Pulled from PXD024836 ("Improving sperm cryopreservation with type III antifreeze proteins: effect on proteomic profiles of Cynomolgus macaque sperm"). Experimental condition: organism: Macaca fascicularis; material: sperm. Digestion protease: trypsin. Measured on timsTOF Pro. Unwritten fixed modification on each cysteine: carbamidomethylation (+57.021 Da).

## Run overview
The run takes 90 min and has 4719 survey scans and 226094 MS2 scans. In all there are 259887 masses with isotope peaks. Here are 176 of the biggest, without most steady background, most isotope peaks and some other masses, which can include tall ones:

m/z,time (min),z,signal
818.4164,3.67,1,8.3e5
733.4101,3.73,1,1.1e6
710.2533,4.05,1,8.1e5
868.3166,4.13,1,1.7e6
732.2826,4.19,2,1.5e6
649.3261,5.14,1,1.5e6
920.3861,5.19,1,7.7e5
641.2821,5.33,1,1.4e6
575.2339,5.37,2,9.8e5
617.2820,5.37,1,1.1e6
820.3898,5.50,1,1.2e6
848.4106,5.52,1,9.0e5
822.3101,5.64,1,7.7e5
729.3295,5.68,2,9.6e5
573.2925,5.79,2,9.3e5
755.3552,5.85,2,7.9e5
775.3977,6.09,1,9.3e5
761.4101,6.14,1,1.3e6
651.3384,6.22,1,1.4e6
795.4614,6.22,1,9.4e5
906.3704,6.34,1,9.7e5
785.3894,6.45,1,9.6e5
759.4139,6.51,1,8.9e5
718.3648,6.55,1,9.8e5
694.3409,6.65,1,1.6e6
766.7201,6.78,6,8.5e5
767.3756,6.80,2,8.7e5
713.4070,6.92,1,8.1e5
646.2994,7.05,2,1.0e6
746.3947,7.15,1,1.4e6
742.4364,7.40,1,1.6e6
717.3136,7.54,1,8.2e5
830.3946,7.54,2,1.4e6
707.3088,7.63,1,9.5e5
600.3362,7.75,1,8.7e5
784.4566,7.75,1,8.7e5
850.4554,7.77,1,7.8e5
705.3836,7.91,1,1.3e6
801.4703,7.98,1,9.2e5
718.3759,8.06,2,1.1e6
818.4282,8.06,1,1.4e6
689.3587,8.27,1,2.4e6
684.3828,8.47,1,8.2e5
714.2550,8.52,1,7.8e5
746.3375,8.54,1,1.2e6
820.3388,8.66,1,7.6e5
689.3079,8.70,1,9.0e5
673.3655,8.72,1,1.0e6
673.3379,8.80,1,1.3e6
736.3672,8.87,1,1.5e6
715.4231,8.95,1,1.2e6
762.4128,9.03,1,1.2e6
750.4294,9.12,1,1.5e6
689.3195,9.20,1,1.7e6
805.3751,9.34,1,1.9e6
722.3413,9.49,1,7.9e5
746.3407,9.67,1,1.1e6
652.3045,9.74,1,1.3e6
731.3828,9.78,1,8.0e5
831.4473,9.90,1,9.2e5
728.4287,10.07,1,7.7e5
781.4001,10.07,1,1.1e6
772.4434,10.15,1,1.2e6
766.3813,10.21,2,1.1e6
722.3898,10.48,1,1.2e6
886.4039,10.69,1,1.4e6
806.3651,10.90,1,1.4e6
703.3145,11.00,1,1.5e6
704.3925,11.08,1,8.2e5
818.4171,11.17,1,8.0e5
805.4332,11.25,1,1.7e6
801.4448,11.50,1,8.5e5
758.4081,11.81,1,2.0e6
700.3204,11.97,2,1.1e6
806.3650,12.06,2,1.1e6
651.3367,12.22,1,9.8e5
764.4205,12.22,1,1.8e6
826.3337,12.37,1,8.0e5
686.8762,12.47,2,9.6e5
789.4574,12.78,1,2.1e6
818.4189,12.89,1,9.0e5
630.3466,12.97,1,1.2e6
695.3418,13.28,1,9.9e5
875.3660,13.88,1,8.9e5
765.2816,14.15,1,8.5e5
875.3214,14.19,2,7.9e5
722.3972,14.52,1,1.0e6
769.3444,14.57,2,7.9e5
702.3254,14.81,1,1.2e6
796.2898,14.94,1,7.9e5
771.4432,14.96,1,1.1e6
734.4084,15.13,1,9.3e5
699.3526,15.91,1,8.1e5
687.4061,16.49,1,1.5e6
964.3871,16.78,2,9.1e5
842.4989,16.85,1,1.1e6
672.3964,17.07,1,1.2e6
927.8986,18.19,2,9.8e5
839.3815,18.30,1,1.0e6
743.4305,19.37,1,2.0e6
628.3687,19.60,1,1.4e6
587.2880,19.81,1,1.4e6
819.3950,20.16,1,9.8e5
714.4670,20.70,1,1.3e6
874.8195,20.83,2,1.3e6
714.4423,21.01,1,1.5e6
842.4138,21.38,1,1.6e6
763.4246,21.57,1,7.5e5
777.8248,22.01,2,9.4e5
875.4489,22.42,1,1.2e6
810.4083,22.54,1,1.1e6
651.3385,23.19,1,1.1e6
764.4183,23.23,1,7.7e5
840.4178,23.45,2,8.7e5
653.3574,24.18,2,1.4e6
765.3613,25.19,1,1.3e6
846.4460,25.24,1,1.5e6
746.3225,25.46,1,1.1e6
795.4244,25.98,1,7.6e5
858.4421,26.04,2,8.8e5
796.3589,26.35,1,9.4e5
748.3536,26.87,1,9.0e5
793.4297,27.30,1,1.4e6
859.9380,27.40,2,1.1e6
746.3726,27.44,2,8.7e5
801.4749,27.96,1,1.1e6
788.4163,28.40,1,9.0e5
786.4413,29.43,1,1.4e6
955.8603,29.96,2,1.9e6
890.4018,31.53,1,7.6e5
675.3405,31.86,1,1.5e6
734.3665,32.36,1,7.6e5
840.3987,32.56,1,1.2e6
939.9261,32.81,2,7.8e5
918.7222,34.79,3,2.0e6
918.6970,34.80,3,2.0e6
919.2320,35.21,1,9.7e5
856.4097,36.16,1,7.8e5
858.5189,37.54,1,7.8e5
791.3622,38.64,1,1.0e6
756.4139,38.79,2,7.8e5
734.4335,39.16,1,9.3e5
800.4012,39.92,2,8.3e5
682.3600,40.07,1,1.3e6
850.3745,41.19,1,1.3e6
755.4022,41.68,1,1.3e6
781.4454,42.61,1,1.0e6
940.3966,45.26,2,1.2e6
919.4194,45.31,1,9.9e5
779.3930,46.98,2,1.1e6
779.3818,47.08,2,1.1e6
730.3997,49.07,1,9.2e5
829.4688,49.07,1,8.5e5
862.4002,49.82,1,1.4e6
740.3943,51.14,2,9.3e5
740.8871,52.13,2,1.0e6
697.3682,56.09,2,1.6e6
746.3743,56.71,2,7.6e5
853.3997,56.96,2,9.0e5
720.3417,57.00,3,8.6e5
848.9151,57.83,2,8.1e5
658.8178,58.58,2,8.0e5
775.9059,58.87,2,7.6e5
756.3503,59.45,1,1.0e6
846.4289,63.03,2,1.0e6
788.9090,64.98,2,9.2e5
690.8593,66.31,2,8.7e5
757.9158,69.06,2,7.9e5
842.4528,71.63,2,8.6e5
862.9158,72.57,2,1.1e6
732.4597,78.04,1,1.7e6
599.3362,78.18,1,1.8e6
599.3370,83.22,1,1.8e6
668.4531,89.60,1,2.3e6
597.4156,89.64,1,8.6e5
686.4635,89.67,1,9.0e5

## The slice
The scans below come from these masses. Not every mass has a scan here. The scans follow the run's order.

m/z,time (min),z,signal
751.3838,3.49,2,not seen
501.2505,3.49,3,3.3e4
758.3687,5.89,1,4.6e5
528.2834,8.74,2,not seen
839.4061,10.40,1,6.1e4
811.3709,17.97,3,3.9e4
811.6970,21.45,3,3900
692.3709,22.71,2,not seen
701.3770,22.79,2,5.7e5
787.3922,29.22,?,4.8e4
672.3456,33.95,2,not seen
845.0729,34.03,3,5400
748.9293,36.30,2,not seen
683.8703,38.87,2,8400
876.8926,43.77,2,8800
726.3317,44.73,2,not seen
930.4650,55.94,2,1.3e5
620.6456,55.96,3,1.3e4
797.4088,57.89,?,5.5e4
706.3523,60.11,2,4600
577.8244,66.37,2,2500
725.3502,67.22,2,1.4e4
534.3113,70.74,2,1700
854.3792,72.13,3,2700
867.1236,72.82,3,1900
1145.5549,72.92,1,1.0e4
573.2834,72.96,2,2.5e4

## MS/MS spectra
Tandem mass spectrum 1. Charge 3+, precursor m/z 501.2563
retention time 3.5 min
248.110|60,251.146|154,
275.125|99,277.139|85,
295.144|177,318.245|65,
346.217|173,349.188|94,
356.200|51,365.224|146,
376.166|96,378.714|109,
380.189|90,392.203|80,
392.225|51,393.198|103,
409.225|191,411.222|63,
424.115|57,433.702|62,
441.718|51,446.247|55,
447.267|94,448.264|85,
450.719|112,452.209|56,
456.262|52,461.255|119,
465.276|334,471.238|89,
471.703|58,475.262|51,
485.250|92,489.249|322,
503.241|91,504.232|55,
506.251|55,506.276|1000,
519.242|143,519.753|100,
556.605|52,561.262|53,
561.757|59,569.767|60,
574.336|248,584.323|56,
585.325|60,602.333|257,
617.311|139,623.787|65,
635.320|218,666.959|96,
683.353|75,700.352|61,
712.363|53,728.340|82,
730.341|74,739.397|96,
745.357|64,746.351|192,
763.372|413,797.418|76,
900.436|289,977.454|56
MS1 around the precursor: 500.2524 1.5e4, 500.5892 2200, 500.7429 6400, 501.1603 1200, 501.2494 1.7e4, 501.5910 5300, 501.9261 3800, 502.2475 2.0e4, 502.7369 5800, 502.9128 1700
First choice: HLITHHQEPPHR
Assignment confidence: almost certain, 99%
Marked peaks: 506.28 y4+ | 763.37 y6+ | 465.28 b4+ | 489.25 y4-NH3+ | 900.44 y7+ | 602.33 b5+ | 574.34 a5+ | 635.32 y5+ | 746.35 y6-NH3+ | 409.23 y3+ | 295.14 y2-NH3+ | 346.22 b3-H2O+ | 251.15 b2+ | 519.24 y8++ | 617.31 y5-H2O+ | 450.72 y7++ | 376.17 int THH | 739.40 b6+ | 447.27 b4-H2O+ | 392.20 y3-NH3+ | 745.36 y6-H2O+ | 569.77 y9++ | 452.21 int QEPP | 584.32 b5-H2O+ | 561.26 y9-NH3++ | 441.72 y7-H2O++

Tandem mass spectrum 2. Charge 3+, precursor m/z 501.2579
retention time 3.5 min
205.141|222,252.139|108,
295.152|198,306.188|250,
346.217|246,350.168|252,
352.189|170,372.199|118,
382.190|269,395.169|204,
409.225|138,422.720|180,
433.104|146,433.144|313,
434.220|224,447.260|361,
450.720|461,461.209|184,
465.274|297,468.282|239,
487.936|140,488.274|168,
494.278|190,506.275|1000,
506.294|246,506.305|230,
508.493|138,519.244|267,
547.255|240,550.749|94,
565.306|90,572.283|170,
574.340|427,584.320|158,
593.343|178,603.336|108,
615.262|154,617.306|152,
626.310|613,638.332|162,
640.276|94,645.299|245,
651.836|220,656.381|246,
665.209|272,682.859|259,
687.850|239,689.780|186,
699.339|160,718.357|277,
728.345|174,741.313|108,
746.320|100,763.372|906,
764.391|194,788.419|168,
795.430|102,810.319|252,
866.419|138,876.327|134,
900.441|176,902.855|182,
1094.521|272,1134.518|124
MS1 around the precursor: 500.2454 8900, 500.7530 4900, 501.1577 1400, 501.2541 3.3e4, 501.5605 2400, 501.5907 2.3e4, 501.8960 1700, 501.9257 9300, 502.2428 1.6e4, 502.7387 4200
Same precursor as scan 1 and at about the same time. Shared peaks include scan 1's b4+, y3+, y4+, y6+, y7+, y7++ and y8++.
First choice: HLITHHQEPPHR
Assignment confidence: almost certain, 99%
Marked peaks: 506.28 y4+ | 763.37 y6+ | 626.31 y10++ | 450.72 y7++ | 447.26 b4-H2O+ | 465.27 b4+ | 382.19 y6++ | 519.24 y8++ | 682.86 y11++ | 346.22 b3-H2O+ | 434.22 b7++ | 295.15 y2-NH3+ | 461.21 int EPPH | 900.44 y7+ | 584.32 b5-H2O+ | 617.31 y5-H2O+ | 409.23 y3+

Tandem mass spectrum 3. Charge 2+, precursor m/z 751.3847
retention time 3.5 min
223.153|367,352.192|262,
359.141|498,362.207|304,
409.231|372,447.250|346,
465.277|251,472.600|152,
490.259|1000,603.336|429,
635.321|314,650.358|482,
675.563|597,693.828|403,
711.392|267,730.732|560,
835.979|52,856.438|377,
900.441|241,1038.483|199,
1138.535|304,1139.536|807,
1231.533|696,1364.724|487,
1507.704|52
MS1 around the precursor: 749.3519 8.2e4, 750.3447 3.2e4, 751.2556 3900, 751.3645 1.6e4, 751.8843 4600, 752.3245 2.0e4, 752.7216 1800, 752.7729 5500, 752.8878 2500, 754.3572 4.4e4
Same neutral mass as scan 2, at another charge and at about the same time. Shared peaks include scan 2's b4+, y3+ and y7+.
First choice: HLITHHQEPPHR
Assignment confidence: almost certain, 99%
Marked peaks: 1364.72 y11+ | 409.23 y3+ | 223.15 a2+ | 635.32 y5+ | 1138.54 y9+ | 465.28 b4+ | 900.44 y7+

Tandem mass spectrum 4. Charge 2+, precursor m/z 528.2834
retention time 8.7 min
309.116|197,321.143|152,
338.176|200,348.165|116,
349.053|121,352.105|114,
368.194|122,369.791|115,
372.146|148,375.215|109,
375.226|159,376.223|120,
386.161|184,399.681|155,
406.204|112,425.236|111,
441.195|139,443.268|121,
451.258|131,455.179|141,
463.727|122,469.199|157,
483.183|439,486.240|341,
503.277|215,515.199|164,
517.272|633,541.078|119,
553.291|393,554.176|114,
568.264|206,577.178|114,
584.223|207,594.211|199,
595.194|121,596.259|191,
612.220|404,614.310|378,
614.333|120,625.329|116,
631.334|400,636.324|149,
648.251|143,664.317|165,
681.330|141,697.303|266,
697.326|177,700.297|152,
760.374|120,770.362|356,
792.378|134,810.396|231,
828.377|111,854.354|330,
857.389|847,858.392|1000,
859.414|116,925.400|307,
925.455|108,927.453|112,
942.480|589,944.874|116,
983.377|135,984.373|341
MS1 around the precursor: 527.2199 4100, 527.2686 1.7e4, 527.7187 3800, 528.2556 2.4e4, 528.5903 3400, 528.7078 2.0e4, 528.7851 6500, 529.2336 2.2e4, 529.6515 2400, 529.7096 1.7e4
First choice: LLS[-18.0106]EQQEVK
Assignment confidence: highly likely, 85%
Marked peaks: 942.48 y8+ | 631.33 y5+ | 553.29 b5+ | 614.31 y5-NH3+ | 810.40 b7+ | 503.28 y4+ | 386.16 int EQQ | 664.32 b6-NH3+ | 792.38 b7-H2O+ | 760.37 y6+ | 425.24 b4+ | 375.22 y3+ | 925.46 y8-NH3+

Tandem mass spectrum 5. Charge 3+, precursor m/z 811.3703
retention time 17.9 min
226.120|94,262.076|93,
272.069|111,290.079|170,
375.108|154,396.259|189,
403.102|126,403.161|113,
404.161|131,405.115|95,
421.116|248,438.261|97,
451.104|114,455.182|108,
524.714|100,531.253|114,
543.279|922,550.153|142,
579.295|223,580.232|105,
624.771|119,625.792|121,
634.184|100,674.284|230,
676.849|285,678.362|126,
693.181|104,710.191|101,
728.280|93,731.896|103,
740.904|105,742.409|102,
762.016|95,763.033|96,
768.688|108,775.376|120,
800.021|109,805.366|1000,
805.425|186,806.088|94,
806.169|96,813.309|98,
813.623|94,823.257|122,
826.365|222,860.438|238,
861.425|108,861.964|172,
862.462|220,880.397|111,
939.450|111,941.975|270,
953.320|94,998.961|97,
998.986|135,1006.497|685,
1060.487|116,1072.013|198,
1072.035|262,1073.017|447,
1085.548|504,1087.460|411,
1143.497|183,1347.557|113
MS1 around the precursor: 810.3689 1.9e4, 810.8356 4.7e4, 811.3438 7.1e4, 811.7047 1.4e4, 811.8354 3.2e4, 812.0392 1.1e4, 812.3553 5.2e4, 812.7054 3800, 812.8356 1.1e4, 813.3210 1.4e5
First choice: ECMECLEKPVAPQNDKNEIK
Assignment confidence: almost certain, 99%
Marked peaks: 805.37 p-H2O+++ | 543.28 y9++ | 1006.50 y17++ | 1085.55 y9+ | 676.85 y12++ | 941.98 y16++ | 1072.04 y18++ | 421.12 b3+ | 860.44 y7+ | 674.28 b11++ | 862.46 y15++ isotope | 396.26 int KPVA | 805.43 y14++ | 1143.50 b19++ | 861.96 y15++ | 290.08 b2+ | 550.15 b4+ | 403.10 b3-H2O+ | 823.26 b6+ | 531.25 int CLEK | 403.16 int ECL | 1347.56 b11+ | 272.07 b2-H2O+ | 455.18 int PQND | 580.23 b9-H2O++ | 740.90 y13++ | 731.90 y13-H2O++ | 710.19 b5+

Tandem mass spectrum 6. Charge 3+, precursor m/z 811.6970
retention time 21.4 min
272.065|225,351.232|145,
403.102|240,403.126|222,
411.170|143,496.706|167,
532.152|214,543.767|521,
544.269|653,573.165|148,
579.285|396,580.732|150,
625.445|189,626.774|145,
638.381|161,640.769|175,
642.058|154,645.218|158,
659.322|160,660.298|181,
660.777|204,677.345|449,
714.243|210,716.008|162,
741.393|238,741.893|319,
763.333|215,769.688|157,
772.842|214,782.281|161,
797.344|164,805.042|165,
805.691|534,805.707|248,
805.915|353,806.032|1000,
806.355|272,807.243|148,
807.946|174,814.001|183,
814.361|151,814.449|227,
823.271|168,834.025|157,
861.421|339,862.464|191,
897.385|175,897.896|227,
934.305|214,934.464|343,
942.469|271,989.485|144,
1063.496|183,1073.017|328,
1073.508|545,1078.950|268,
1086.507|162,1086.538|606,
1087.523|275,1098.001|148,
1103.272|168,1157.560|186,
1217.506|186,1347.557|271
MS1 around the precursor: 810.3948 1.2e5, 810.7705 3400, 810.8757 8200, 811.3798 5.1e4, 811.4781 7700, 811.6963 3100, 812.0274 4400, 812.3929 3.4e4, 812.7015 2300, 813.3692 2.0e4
First choice: ECMECLEKPVAPQNDKN[+0.9840]EIK
Assignment confidence: about even, 50%
Not ruled out: ECMECLEKPVAPQN[+0.9840]DKNEIK - less likely, 15%
Marked peaks, assuming the first: 806.03 p-NH3+++ | 544.27 y9++ isotope | 1086.54 y9+ | 543.77 y9++ | 677.35 y12++ | 579.29 y10++ | 805.92 y14++ | 861.42 y7+ | 741.89 y13++ isotope | 942.47 y16++ | 1347.56 b11+ | 1078.95 b18-NH3++ | 805.71 p-H2O+++ | 403.10 b3-H2O+ | 741.39 y13++ | 272.07 b2-H2O+ | 532.15 b4-H2O+ | 934.31 b7-H2O+ | 862.46 y15++ | 1157.56 y10+ | 1063.50 y18-H2O++ | 823.27 b6+ | 989.49 y8+

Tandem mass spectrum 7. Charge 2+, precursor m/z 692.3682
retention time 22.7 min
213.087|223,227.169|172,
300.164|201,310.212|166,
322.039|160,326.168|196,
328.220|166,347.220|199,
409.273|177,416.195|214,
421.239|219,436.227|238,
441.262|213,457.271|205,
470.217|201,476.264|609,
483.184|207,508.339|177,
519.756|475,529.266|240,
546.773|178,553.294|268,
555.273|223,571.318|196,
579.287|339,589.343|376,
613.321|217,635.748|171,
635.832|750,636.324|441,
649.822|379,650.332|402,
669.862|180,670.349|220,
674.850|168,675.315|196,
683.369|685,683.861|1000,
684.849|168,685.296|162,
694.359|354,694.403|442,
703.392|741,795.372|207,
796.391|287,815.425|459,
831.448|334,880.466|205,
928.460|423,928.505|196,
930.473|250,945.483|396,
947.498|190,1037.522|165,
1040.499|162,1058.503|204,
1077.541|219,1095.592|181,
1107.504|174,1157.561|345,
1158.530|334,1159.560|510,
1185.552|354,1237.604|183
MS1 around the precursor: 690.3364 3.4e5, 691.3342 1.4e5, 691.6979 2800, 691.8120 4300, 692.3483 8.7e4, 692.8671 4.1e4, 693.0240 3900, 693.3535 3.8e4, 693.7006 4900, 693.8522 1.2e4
First choice: LLTE[-18.0106]NQNLETVK
Assignment confidence: more likely than not, 75%
Not ruled out: LLT[-18.0106]ENQNLETVK - less likely, 15%
Marked peaks, assuming the first: 683.86 p-NH3++ | 635.83 y11++ | 703.39 y6+ | 683.37 p-H2O++ | 476.26 y4+ | 519.76 y9-H2O++ | 928.46 y8-NH3+ | 945.48 y8+ | 589.34 y5+ | 1157.56 y10+ | 579.29 y10++ | 831.45 y7+ | 553.29 b5+ | 421.24 b4-H2O+ | 347.22 y3+ | 326.17 int LTE[-18.0106] | 227.17 b2+ | 310.21 b3-H2O+ | 328.22 b3+ | 1037.52 b9+

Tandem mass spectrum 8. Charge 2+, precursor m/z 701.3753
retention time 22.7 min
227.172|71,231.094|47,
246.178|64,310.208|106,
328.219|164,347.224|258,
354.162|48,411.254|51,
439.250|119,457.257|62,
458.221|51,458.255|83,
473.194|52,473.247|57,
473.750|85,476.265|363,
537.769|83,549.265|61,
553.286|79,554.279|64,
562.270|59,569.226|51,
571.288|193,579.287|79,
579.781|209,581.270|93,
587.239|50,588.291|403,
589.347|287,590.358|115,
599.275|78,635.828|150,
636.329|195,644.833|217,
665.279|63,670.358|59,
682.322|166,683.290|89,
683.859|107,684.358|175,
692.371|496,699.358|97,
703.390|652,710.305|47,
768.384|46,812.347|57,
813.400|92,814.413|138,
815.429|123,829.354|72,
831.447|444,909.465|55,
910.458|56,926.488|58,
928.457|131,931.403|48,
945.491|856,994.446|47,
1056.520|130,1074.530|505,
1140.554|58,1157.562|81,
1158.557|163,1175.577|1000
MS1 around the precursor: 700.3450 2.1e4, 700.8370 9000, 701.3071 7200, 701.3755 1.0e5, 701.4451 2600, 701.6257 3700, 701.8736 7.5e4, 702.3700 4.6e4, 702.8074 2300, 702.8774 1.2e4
First choice: LLTENQNLETVK
Assignment confidence: almost certain, 99%
Marked peaks: 1175.58 y10+ | 945.49 y8+ | 703.39 y6+ | 1074.53 y9+ | 692.37 p-H2O++ | 831.45 y7+ | 588.29 y10++ | 476.27 y4+ | 589.35 y5+ | 347.22 y3+ | 644.83 y11++ | 579.78 y10-NH3++ | 636.33 y11-H2O++ isotope | 328.22 b3+ | 1158.56 y10-NH3+ | 635.83 y11-H2O++ | 814.41 y7-NH3+ | 928.46 y8-NH3+ | 1056.52 y9-H2O+ | 439.25 b4-H2O+ | 310.21 b3-H2O+ | 699.36 b6+ | 813.40 b7+ | 537.77 y9++ | 458.26 y4-H2O+ | 1157.56 y10-H2O+ | 553.29 b5-H2O+ | 579.29 y10-H2O++ | 227.17 b2+ | 554.28 b5-NH3+ | 246.18 y2+ | 457.26 b4+ | 926.49 b8+ | 473.25 y8++ | 473.19 int TENQ | 458.22 int LTEN | 231.09 int TE

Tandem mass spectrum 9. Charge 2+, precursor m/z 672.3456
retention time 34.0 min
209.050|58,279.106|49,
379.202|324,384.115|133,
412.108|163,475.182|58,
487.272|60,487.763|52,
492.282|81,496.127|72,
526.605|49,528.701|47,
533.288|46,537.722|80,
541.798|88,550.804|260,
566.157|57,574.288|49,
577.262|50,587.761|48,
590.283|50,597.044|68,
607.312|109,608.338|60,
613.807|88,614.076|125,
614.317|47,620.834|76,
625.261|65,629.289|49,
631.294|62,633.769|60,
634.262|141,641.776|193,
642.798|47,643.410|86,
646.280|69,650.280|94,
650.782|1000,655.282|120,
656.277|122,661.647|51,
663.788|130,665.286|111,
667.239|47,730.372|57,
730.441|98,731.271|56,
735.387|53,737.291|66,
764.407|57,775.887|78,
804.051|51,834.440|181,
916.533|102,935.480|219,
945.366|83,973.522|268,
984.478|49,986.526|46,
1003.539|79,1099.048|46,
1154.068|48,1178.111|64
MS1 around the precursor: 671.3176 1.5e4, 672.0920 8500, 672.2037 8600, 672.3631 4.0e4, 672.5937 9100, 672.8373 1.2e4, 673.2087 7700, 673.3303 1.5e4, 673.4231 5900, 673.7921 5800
First choice: ENPSWSVVQVAK
Assignment confidence: highly likely, 85%
Marked peaks: 550.80 y10++ | 730.44 y7+ | 541.80 y10-H2O++ | 643.41 y6+ | 1003.54 y9+ | 986.53 y9-NH3+

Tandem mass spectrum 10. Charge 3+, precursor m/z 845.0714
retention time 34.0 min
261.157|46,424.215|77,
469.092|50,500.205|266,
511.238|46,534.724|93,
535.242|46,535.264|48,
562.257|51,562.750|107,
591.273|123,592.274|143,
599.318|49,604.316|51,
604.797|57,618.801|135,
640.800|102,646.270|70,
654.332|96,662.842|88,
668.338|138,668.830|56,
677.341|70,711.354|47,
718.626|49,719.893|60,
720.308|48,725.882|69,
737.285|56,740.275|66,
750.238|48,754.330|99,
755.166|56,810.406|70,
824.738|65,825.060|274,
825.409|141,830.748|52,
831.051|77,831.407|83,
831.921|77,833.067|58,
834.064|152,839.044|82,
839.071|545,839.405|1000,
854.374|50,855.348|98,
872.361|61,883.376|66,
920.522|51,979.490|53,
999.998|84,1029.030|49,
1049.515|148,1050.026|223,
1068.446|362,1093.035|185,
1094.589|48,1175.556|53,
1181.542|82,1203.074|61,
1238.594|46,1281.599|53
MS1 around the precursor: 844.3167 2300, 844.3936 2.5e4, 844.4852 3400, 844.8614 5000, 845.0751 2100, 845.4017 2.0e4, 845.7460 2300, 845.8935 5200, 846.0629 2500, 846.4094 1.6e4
First choice: QGYSVEAHPK[+43.0058]IVLGQEQDSYGGK
Assignment confidence: more likely than not, 75%
Marked peaks: 839.41 p-NH3+++ | 839.07 p-H2O+++ | 1068.45 y10+ | 1093.04 y20++ | 1049.52 y19++ | 668.34 b12-NH3++ | 618.80 b11-NH3++ | 591.27 y11++ | 640.80 y12++ | 754.33 y7+ | 855.35 b8-NH3+ | 534.72 y10++ | 1000.00 y18++ | 831.41 y15++ | 1181.54 y11+ | 424.22 y4+ | 646.27 b6-H2O+ | 883.38 y8+ | 1203.07 y22++ | 562.26 b10-NH3++ | 854.37 b8-H2O+ | 511.24 y5+ | 261.16 y3+ | 535.24 b5+

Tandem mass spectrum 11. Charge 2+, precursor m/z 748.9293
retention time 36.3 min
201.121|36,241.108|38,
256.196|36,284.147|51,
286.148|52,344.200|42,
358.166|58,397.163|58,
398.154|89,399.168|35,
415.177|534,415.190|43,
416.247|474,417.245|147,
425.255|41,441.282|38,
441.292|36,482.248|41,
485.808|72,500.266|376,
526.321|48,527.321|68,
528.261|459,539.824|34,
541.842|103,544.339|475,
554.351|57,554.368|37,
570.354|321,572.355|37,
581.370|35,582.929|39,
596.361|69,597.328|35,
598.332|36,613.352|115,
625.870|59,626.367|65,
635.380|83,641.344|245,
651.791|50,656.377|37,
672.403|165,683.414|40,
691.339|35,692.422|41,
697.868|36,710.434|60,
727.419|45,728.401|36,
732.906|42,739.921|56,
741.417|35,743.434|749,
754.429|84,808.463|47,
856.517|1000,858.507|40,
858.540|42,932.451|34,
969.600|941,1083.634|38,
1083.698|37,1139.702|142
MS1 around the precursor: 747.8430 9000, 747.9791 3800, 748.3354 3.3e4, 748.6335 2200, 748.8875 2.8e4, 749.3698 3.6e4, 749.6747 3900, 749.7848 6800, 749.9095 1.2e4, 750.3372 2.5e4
First choice: DLEGIIIAQKPATK
Assignment confidence: almost certain, 99%
Marked peaks: 856.52 y8+ | 969.60 y9+ | 743.43 y7+ | 415.18 b4+ | 544.34 y5+ | 416.25 y4+ | 528.26 b5+ | 500.27 a5+ | 570.35 y11++ | 641.34 b6+ | 672.40 y6+ | 1139.70 y11+ | 613.35 a6+ | 541.84 y10++ | 754.43 b7+ | 626.37 y12-NH3++ | 625.87 y12-H2O++ | 397.16 b4-H2O+ | 739.92 p-H2O++ | 201.12 a2+

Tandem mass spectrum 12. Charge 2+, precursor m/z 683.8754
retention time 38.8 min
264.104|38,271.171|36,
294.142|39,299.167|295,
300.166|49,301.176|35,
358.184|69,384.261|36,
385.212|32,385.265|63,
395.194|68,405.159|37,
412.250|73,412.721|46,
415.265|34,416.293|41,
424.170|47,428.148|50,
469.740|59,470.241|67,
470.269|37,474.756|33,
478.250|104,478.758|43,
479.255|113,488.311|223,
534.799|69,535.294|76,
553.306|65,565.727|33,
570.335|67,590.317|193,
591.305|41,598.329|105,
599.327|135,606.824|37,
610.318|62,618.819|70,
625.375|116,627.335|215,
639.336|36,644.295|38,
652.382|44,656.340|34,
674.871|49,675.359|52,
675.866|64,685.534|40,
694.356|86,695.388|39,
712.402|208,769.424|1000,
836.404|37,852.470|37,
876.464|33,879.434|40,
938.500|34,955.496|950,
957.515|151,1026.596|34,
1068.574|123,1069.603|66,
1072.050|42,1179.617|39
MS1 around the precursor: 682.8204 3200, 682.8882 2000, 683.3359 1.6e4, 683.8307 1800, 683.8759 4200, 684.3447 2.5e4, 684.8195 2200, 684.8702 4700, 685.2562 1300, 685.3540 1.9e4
First choice: LGQLWGSHLLSR
Assignment confidence: almost certain, 99%
Marked peaks: 769.42 y7+ | 955.50 y8+ | 299.17 b3+ | 488.31 y4+ | 627.34 y11++ | 712.40 y6+ | 590.32 y10-NH3++ | 1068.57 y9+ | 625.38 y5+ | 598.33 b5+ | 478.25 y8++ | 412.25 b4+ | 618.82 y11-NH3++ | 534.80 y9++ | 470.24 y8-NH3++ isotope | 570.34 a5+ | 553.31 b10++ | 675.87 p-NH3++ isotope | 469.74 y8-NH3++ | 675.36 p-NH3++ | 300.17 int LW | 674.87 p-H2O++ | 879.43 b8+ | 695.39 y6-NH3+ | 1179.62 y10-NH3+ | 271.17 a3+ | 385.21 y7++

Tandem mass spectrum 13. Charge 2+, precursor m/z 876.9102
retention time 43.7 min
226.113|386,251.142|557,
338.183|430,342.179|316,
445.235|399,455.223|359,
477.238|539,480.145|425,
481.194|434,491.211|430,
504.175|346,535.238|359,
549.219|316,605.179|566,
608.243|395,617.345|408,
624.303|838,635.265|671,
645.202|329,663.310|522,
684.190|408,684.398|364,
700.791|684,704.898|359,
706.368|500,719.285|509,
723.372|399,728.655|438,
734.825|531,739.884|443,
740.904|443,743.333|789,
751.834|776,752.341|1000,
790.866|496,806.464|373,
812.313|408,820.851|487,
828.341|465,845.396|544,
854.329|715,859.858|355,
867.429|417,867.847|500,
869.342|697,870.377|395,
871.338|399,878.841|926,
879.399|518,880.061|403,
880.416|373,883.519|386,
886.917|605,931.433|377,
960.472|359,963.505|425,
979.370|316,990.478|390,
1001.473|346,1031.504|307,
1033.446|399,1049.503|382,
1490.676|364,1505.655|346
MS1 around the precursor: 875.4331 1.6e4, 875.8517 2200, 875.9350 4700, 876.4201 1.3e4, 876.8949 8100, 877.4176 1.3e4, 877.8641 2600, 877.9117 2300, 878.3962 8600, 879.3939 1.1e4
First choice: IHPEFVSETYPDYR
Assignment confidence: about even, 45%
Marked peaks: 752.34 y12++ isotope | 624.30 b5+ | 751.83 y12++ | 251.14 b2+ | 477.24 b4+ | 338.18 y2+ | 723.37 b6+

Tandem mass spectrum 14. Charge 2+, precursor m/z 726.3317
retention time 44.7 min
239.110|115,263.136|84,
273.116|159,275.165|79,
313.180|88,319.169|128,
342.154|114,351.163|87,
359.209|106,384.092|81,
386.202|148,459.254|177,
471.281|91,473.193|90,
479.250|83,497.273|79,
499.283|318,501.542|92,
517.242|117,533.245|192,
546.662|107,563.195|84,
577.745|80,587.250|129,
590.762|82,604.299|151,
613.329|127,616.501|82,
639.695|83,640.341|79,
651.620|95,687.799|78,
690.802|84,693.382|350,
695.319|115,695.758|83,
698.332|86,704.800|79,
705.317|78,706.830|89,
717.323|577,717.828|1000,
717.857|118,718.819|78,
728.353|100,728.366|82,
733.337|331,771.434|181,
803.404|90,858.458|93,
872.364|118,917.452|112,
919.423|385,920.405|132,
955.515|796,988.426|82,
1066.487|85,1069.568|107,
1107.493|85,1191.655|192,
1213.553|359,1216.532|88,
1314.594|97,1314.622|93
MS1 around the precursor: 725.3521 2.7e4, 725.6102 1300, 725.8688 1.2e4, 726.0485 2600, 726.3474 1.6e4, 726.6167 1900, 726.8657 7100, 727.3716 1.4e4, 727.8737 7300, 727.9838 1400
First choice: HTFFWEGLDGSR
Assignment confidence: almost certain, 99%
Marked peaks: 717.83 p-NH3++ | 717.32 p-H2O++ | 919.42 y8+ | 1213.55 y10+ | 733.34 y7+ | 533.25 b4+ | 604.30 y6+ | 319.17 y3+ | 239.11 b2+ | 1314.59 y11+ | 1066.49 y9+

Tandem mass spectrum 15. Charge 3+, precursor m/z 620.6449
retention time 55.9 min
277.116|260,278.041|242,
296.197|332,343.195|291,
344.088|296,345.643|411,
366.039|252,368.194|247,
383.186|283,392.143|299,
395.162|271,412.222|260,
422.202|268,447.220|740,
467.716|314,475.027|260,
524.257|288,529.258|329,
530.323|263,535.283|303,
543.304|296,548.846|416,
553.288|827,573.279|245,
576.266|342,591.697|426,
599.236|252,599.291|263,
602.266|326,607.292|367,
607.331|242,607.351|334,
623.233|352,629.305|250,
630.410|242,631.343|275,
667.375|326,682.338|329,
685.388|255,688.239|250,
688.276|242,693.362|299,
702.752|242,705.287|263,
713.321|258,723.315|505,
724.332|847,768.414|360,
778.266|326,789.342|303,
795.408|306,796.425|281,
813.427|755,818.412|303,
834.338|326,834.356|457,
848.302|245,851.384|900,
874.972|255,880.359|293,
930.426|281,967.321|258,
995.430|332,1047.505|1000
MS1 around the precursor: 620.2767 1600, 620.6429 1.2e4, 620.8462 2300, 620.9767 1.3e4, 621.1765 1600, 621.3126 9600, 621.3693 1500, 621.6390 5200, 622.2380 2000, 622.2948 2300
First choice: LTVADALEPVQFEDGQK
Assignment confidence: highly likely, 90%
Marked peaks: 1047.51 y9+ | 851.38 y7+ | 553.29 b6-H2O+ | 813.43 b8+ | 447.22 y4+ | 834.36 y7-NH3+ | 576.27 y5+ | 296.20 b3-H2O+ | 392.14 int FED | 524.26 y9++

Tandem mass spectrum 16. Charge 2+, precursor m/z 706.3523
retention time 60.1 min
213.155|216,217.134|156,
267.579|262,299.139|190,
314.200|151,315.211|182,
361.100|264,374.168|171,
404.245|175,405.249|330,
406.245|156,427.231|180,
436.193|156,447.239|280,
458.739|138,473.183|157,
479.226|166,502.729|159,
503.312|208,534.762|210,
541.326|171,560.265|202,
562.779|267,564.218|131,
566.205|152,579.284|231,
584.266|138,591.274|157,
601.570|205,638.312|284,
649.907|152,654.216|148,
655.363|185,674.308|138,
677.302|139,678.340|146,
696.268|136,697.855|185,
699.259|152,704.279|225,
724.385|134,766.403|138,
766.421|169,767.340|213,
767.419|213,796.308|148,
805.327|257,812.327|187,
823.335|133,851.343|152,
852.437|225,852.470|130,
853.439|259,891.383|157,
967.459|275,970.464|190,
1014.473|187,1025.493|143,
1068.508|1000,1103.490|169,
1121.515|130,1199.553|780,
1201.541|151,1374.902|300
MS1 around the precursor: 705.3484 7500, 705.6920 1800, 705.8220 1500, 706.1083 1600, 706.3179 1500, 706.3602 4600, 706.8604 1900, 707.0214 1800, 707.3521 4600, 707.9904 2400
First choice: VLMTDSDFVSAVK
Assignment confidence: almost certain, 99%
Marked peaks: 1068.51 y10+ | 1199.55 y11+ | 967.46 y9+ | 852.44 y8+ | 213.16 b2+ | 534.76 y10++ | 503.31 y5+ | 560.27 b5+ | 427.23 b4-H2O+ | 404.25 y4+ | 591.27 y11-H2O++ | 891.38 b8-H2O+

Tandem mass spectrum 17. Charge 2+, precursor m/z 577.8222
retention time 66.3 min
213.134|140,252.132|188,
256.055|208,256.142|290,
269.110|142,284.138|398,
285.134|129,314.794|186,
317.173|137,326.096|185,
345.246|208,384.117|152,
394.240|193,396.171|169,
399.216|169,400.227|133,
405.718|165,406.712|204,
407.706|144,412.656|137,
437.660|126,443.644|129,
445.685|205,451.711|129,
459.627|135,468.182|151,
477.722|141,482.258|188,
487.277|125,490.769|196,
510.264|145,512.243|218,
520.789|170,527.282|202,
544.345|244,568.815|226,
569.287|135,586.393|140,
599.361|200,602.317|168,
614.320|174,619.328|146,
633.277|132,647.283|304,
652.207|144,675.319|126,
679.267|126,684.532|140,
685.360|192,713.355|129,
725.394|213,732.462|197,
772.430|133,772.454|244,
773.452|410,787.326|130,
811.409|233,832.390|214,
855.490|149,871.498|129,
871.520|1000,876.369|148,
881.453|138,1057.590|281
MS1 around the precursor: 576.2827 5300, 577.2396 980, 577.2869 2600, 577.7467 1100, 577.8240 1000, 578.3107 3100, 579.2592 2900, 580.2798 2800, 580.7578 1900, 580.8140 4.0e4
First choice: PWVEVAQVVK
Assignment confidence: almost certain, 99%
Marked peaks: 871.52 y8+ | 284.14 b2+ | 256.14 a2+ | 1057.59 y9+ | 544.35 y5+ | 772.45 y7+ | 568.82 p-H2O++ | 512.24 b4+ | 345.25 y3+ | 520.79 y9-NH3++

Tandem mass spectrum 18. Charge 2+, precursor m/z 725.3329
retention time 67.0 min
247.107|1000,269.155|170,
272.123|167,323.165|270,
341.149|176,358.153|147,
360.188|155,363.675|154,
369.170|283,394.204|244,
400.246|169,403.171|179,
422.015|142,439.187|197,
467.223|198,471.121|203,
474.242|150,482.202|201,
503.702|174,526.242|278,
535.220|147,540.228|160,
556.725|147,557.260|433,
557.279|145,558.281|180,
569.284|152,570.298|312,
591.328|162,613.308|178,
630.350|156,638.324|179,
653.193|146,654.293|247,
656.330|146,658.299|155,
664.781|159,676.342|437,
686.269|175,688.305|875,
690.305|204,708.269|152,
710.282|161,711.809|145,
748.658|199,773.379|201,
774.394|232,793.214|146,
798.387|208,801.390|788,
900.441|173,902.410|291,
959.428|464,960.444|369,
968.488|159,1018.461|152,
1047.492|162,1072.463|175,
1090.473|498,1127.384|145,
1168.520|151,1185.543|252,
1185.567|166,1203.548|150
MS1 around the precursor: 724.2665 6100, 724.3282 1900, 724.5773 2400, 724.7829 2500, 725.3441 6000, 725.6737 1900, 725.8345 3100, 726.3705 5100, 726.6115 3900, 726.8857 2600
First choice: VDSTPGPAAYMLPM
Assignment confidence: highly likely, 85%
Marked peaks: 247.11 y2+ | 1090.47 b11+ | 959.43 b10+ | 557.26 b6+ | 323.17 int PGPA | 654.29 y5+ | 394.20 int PGPAA | 403.17 b4+ | 1072.46 b11-H2O+ | 1185.57 b12-H2O+ | 1047.49 y10+ | 360.19 y3+ | 1203.55 b12+

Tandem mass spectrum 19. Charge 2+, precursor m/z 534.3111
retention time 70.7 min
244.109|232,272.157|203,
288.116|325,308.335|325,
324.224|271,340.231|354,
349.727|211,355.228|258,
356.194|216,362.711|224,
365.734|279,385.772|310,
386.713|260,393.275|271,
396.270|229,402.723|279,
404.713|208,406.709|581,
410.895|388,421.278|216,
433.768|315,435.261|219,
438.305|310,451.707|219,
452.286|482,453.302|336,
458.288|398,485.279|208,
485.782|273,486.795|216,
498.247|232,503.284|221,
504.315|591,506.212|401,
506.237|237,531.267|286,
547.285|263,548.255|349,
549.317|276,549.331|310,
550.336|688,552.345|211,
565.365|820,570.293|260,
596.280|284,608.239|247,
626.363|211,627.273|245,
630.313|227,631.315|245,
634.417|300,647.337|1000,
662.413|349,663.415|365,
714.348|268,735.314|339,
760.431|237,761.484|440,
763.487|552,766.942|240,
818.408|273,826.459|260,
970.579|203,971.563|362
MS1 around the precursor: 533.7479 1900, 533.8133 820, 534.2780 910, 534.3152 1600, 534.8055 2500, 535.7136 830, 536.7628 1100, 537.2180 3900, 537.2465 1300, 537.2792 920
First choice: PPLLQIVCK
Assignment confidence: more likely than not, 75%
Marked peaks: 647.34 y5+ | 761.48 b7+ | 662.41 b6+ | 549.33 b5+ | 485.78 y8++ | 760.43 y6+ | 630.31 y5-NH3+ | 421.28 b4+ | 970.58 y8+

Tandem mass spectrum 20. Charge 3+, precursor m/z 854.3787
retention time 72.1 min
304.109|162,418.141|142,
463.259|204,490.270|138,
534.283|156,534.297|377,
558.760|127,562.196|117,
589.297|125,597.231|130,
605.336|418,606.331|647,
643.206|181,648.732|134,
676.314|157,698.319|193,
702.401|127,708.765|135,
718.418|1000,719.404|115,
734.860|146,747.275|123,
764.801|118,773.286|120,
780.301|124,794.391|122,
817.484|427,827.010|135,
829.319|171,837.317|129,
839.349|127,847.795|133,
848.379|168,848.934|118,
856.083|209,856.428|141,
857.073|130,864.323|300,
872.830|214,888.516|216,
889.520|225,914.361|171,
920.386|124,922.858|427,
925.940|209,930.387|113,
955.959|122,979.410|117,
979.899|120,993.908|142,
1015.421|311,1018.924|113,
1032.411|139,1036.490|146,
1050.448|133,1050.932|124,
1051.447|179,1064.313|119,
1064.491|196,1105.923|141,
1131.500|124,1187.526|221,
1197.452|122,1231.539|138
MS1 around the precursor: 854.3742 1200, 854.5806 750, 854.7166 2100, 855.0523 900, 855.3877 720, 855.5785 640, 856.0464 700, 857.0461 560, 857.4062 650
First choice: TSDMGGYATCHDFTEAVIAALPHP
Assignment confidence: highly likely, 90%
Marked peaks: 718.42 y7+ | 817.48 y8+ | 605.34 y6+ | 534.30 y5+ | 889.52 y9+ isotope | 888.52 y9+ | 872.83 b16++ | 463.26 y4+ | 848.38 p-H2O+++ | 304.11 b3+ | 648.73 b12++ | 837.32 b15++

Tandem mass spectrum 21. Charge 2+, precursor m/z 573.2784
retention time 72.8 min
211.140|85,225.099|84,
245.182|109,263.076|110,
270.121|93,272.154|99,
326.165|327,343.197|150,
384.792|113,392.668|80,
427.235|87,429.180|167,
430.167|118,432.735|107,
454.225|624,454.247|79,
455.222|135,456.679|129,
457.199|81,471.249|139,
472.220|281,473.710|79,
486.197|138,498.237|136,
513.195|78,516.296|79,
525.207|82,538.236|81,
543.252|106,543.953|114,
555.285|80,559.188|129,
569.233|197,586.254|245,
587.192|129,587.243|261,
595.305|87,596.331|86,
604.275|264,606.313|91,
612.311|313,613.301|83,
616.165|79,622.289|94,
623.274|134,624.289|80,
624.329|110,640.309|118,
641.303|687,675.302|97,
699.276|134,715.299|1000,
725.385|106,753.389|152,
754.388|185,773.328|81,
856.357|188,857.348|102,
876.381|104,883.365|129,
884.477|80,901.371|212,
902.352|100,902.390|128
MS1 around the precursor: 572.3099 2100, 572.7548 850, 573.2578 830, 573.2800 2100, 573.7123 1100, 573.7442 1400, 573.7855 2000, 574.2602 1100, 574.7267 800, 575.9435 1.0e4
First choice: TCPIDQWIL
Assignment confidence: almost certain, 98%
Marked peaks: 715.30 b6+ | 454.23 int PIDQ | 326.17 int PID | 472.22 b4+ | 587.24 b5+ | 901.37 b7+ | 569.23 b5-H2O+ | 753.39 int PIDQWI | 486.20 int CPID | 883.37 b7-H2O+ | 430.17 int DQW | 245.18 y2+ | 543.25 int IDQW | 884.48 y7+

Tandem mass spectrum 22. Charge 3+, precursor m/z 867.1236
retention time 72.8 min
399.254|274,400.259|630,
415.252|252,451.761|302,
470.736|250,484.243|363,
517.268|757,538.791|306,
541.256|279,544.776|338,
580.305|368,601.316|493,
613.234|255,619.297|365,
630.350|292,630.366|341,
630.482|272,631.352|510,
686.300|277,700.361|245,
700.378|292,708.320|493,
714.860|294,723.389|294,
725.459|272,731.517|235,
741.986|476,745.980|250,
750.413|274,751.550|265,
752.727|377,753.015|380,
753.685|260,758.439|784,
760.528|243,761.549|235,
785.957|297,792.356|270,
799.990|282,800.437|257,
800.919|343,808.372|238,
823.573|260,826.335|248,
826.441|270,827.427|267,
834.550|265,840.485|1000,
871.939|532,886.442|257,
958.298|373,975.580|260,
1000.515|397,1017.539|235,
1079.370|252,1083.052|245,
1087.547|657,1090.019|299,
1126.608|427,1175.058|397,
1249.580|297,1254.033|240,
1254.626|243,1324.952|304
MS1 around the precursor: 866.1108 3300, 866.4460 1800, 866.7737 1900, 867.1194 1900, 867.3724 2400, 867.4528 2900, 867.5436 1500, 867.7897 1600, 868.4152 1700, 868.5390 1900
First choice: LTLAPVYTSPQLDLSCPLLQQNK
Assignment confidence: highly likely, 90%
Marked peaks: 840.49 y7+ | 758.44 b7+ | 517.27 y4+ | 1087.55 y9+ | 1000.52 y8+ | 484.24 int LQQN | 630.35 y5+ | 399.25 b4+ | 827.43 y14++

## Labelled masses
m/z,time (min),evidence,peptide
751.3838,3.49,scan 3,HLITHHQEPPHR
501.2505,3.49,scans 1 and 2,HLITHHQEPPHR
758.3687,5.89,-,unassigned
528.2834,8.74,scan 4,LLS[-18.0106]EQQEVK
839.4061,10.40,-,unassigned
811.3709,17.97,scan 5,ECMECLEKPVAPQNDKNEIK
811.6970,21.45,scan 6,ECMECLEKPVAPQNDKN[+0.9840]EIK (only a guess)
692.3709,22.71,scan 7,LLTE[-18.0106]NQNLETVK (site uncertain)
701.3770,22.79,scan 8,LLTENQNLETVK
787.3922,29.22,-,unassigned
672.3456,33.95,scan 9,ENPSWSVVQVAK
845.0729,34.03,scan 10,QGYSVEAHPK[+43.0058]IVLGQEQDSYGGK (uncertain)
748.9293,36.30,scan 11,DLEGIIIAQKPATK
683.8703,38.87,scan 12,LGQLWGSHLLSR
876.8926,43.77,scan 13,IHPEFVSETYPDYR (only a guess)
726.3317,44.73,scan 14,HTFFWEGLDGSR
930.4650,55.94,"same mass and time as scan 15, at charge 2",LTVADALEPVQFEDGQK
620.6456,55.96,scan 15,LTVADALEPVQFEDGQK
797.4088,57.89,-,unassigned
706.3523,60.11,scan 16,VLMTDSDFVSAVK
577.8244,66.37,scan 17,PWVEVAQVVK
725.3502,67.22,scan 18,VDSTPGPAAYMLPM
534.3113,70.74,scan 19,PPLLQIVCK (uncertain)
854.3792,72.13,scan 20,TSDMGGYATCHDFTEAVIAALPHP
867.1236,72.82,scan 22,LTLAPVYTSPQLDLSCPLLQQNK
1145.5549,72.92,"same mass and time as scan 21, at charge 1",TCPIDQWIL
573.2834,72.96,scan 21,TCPIDQWIL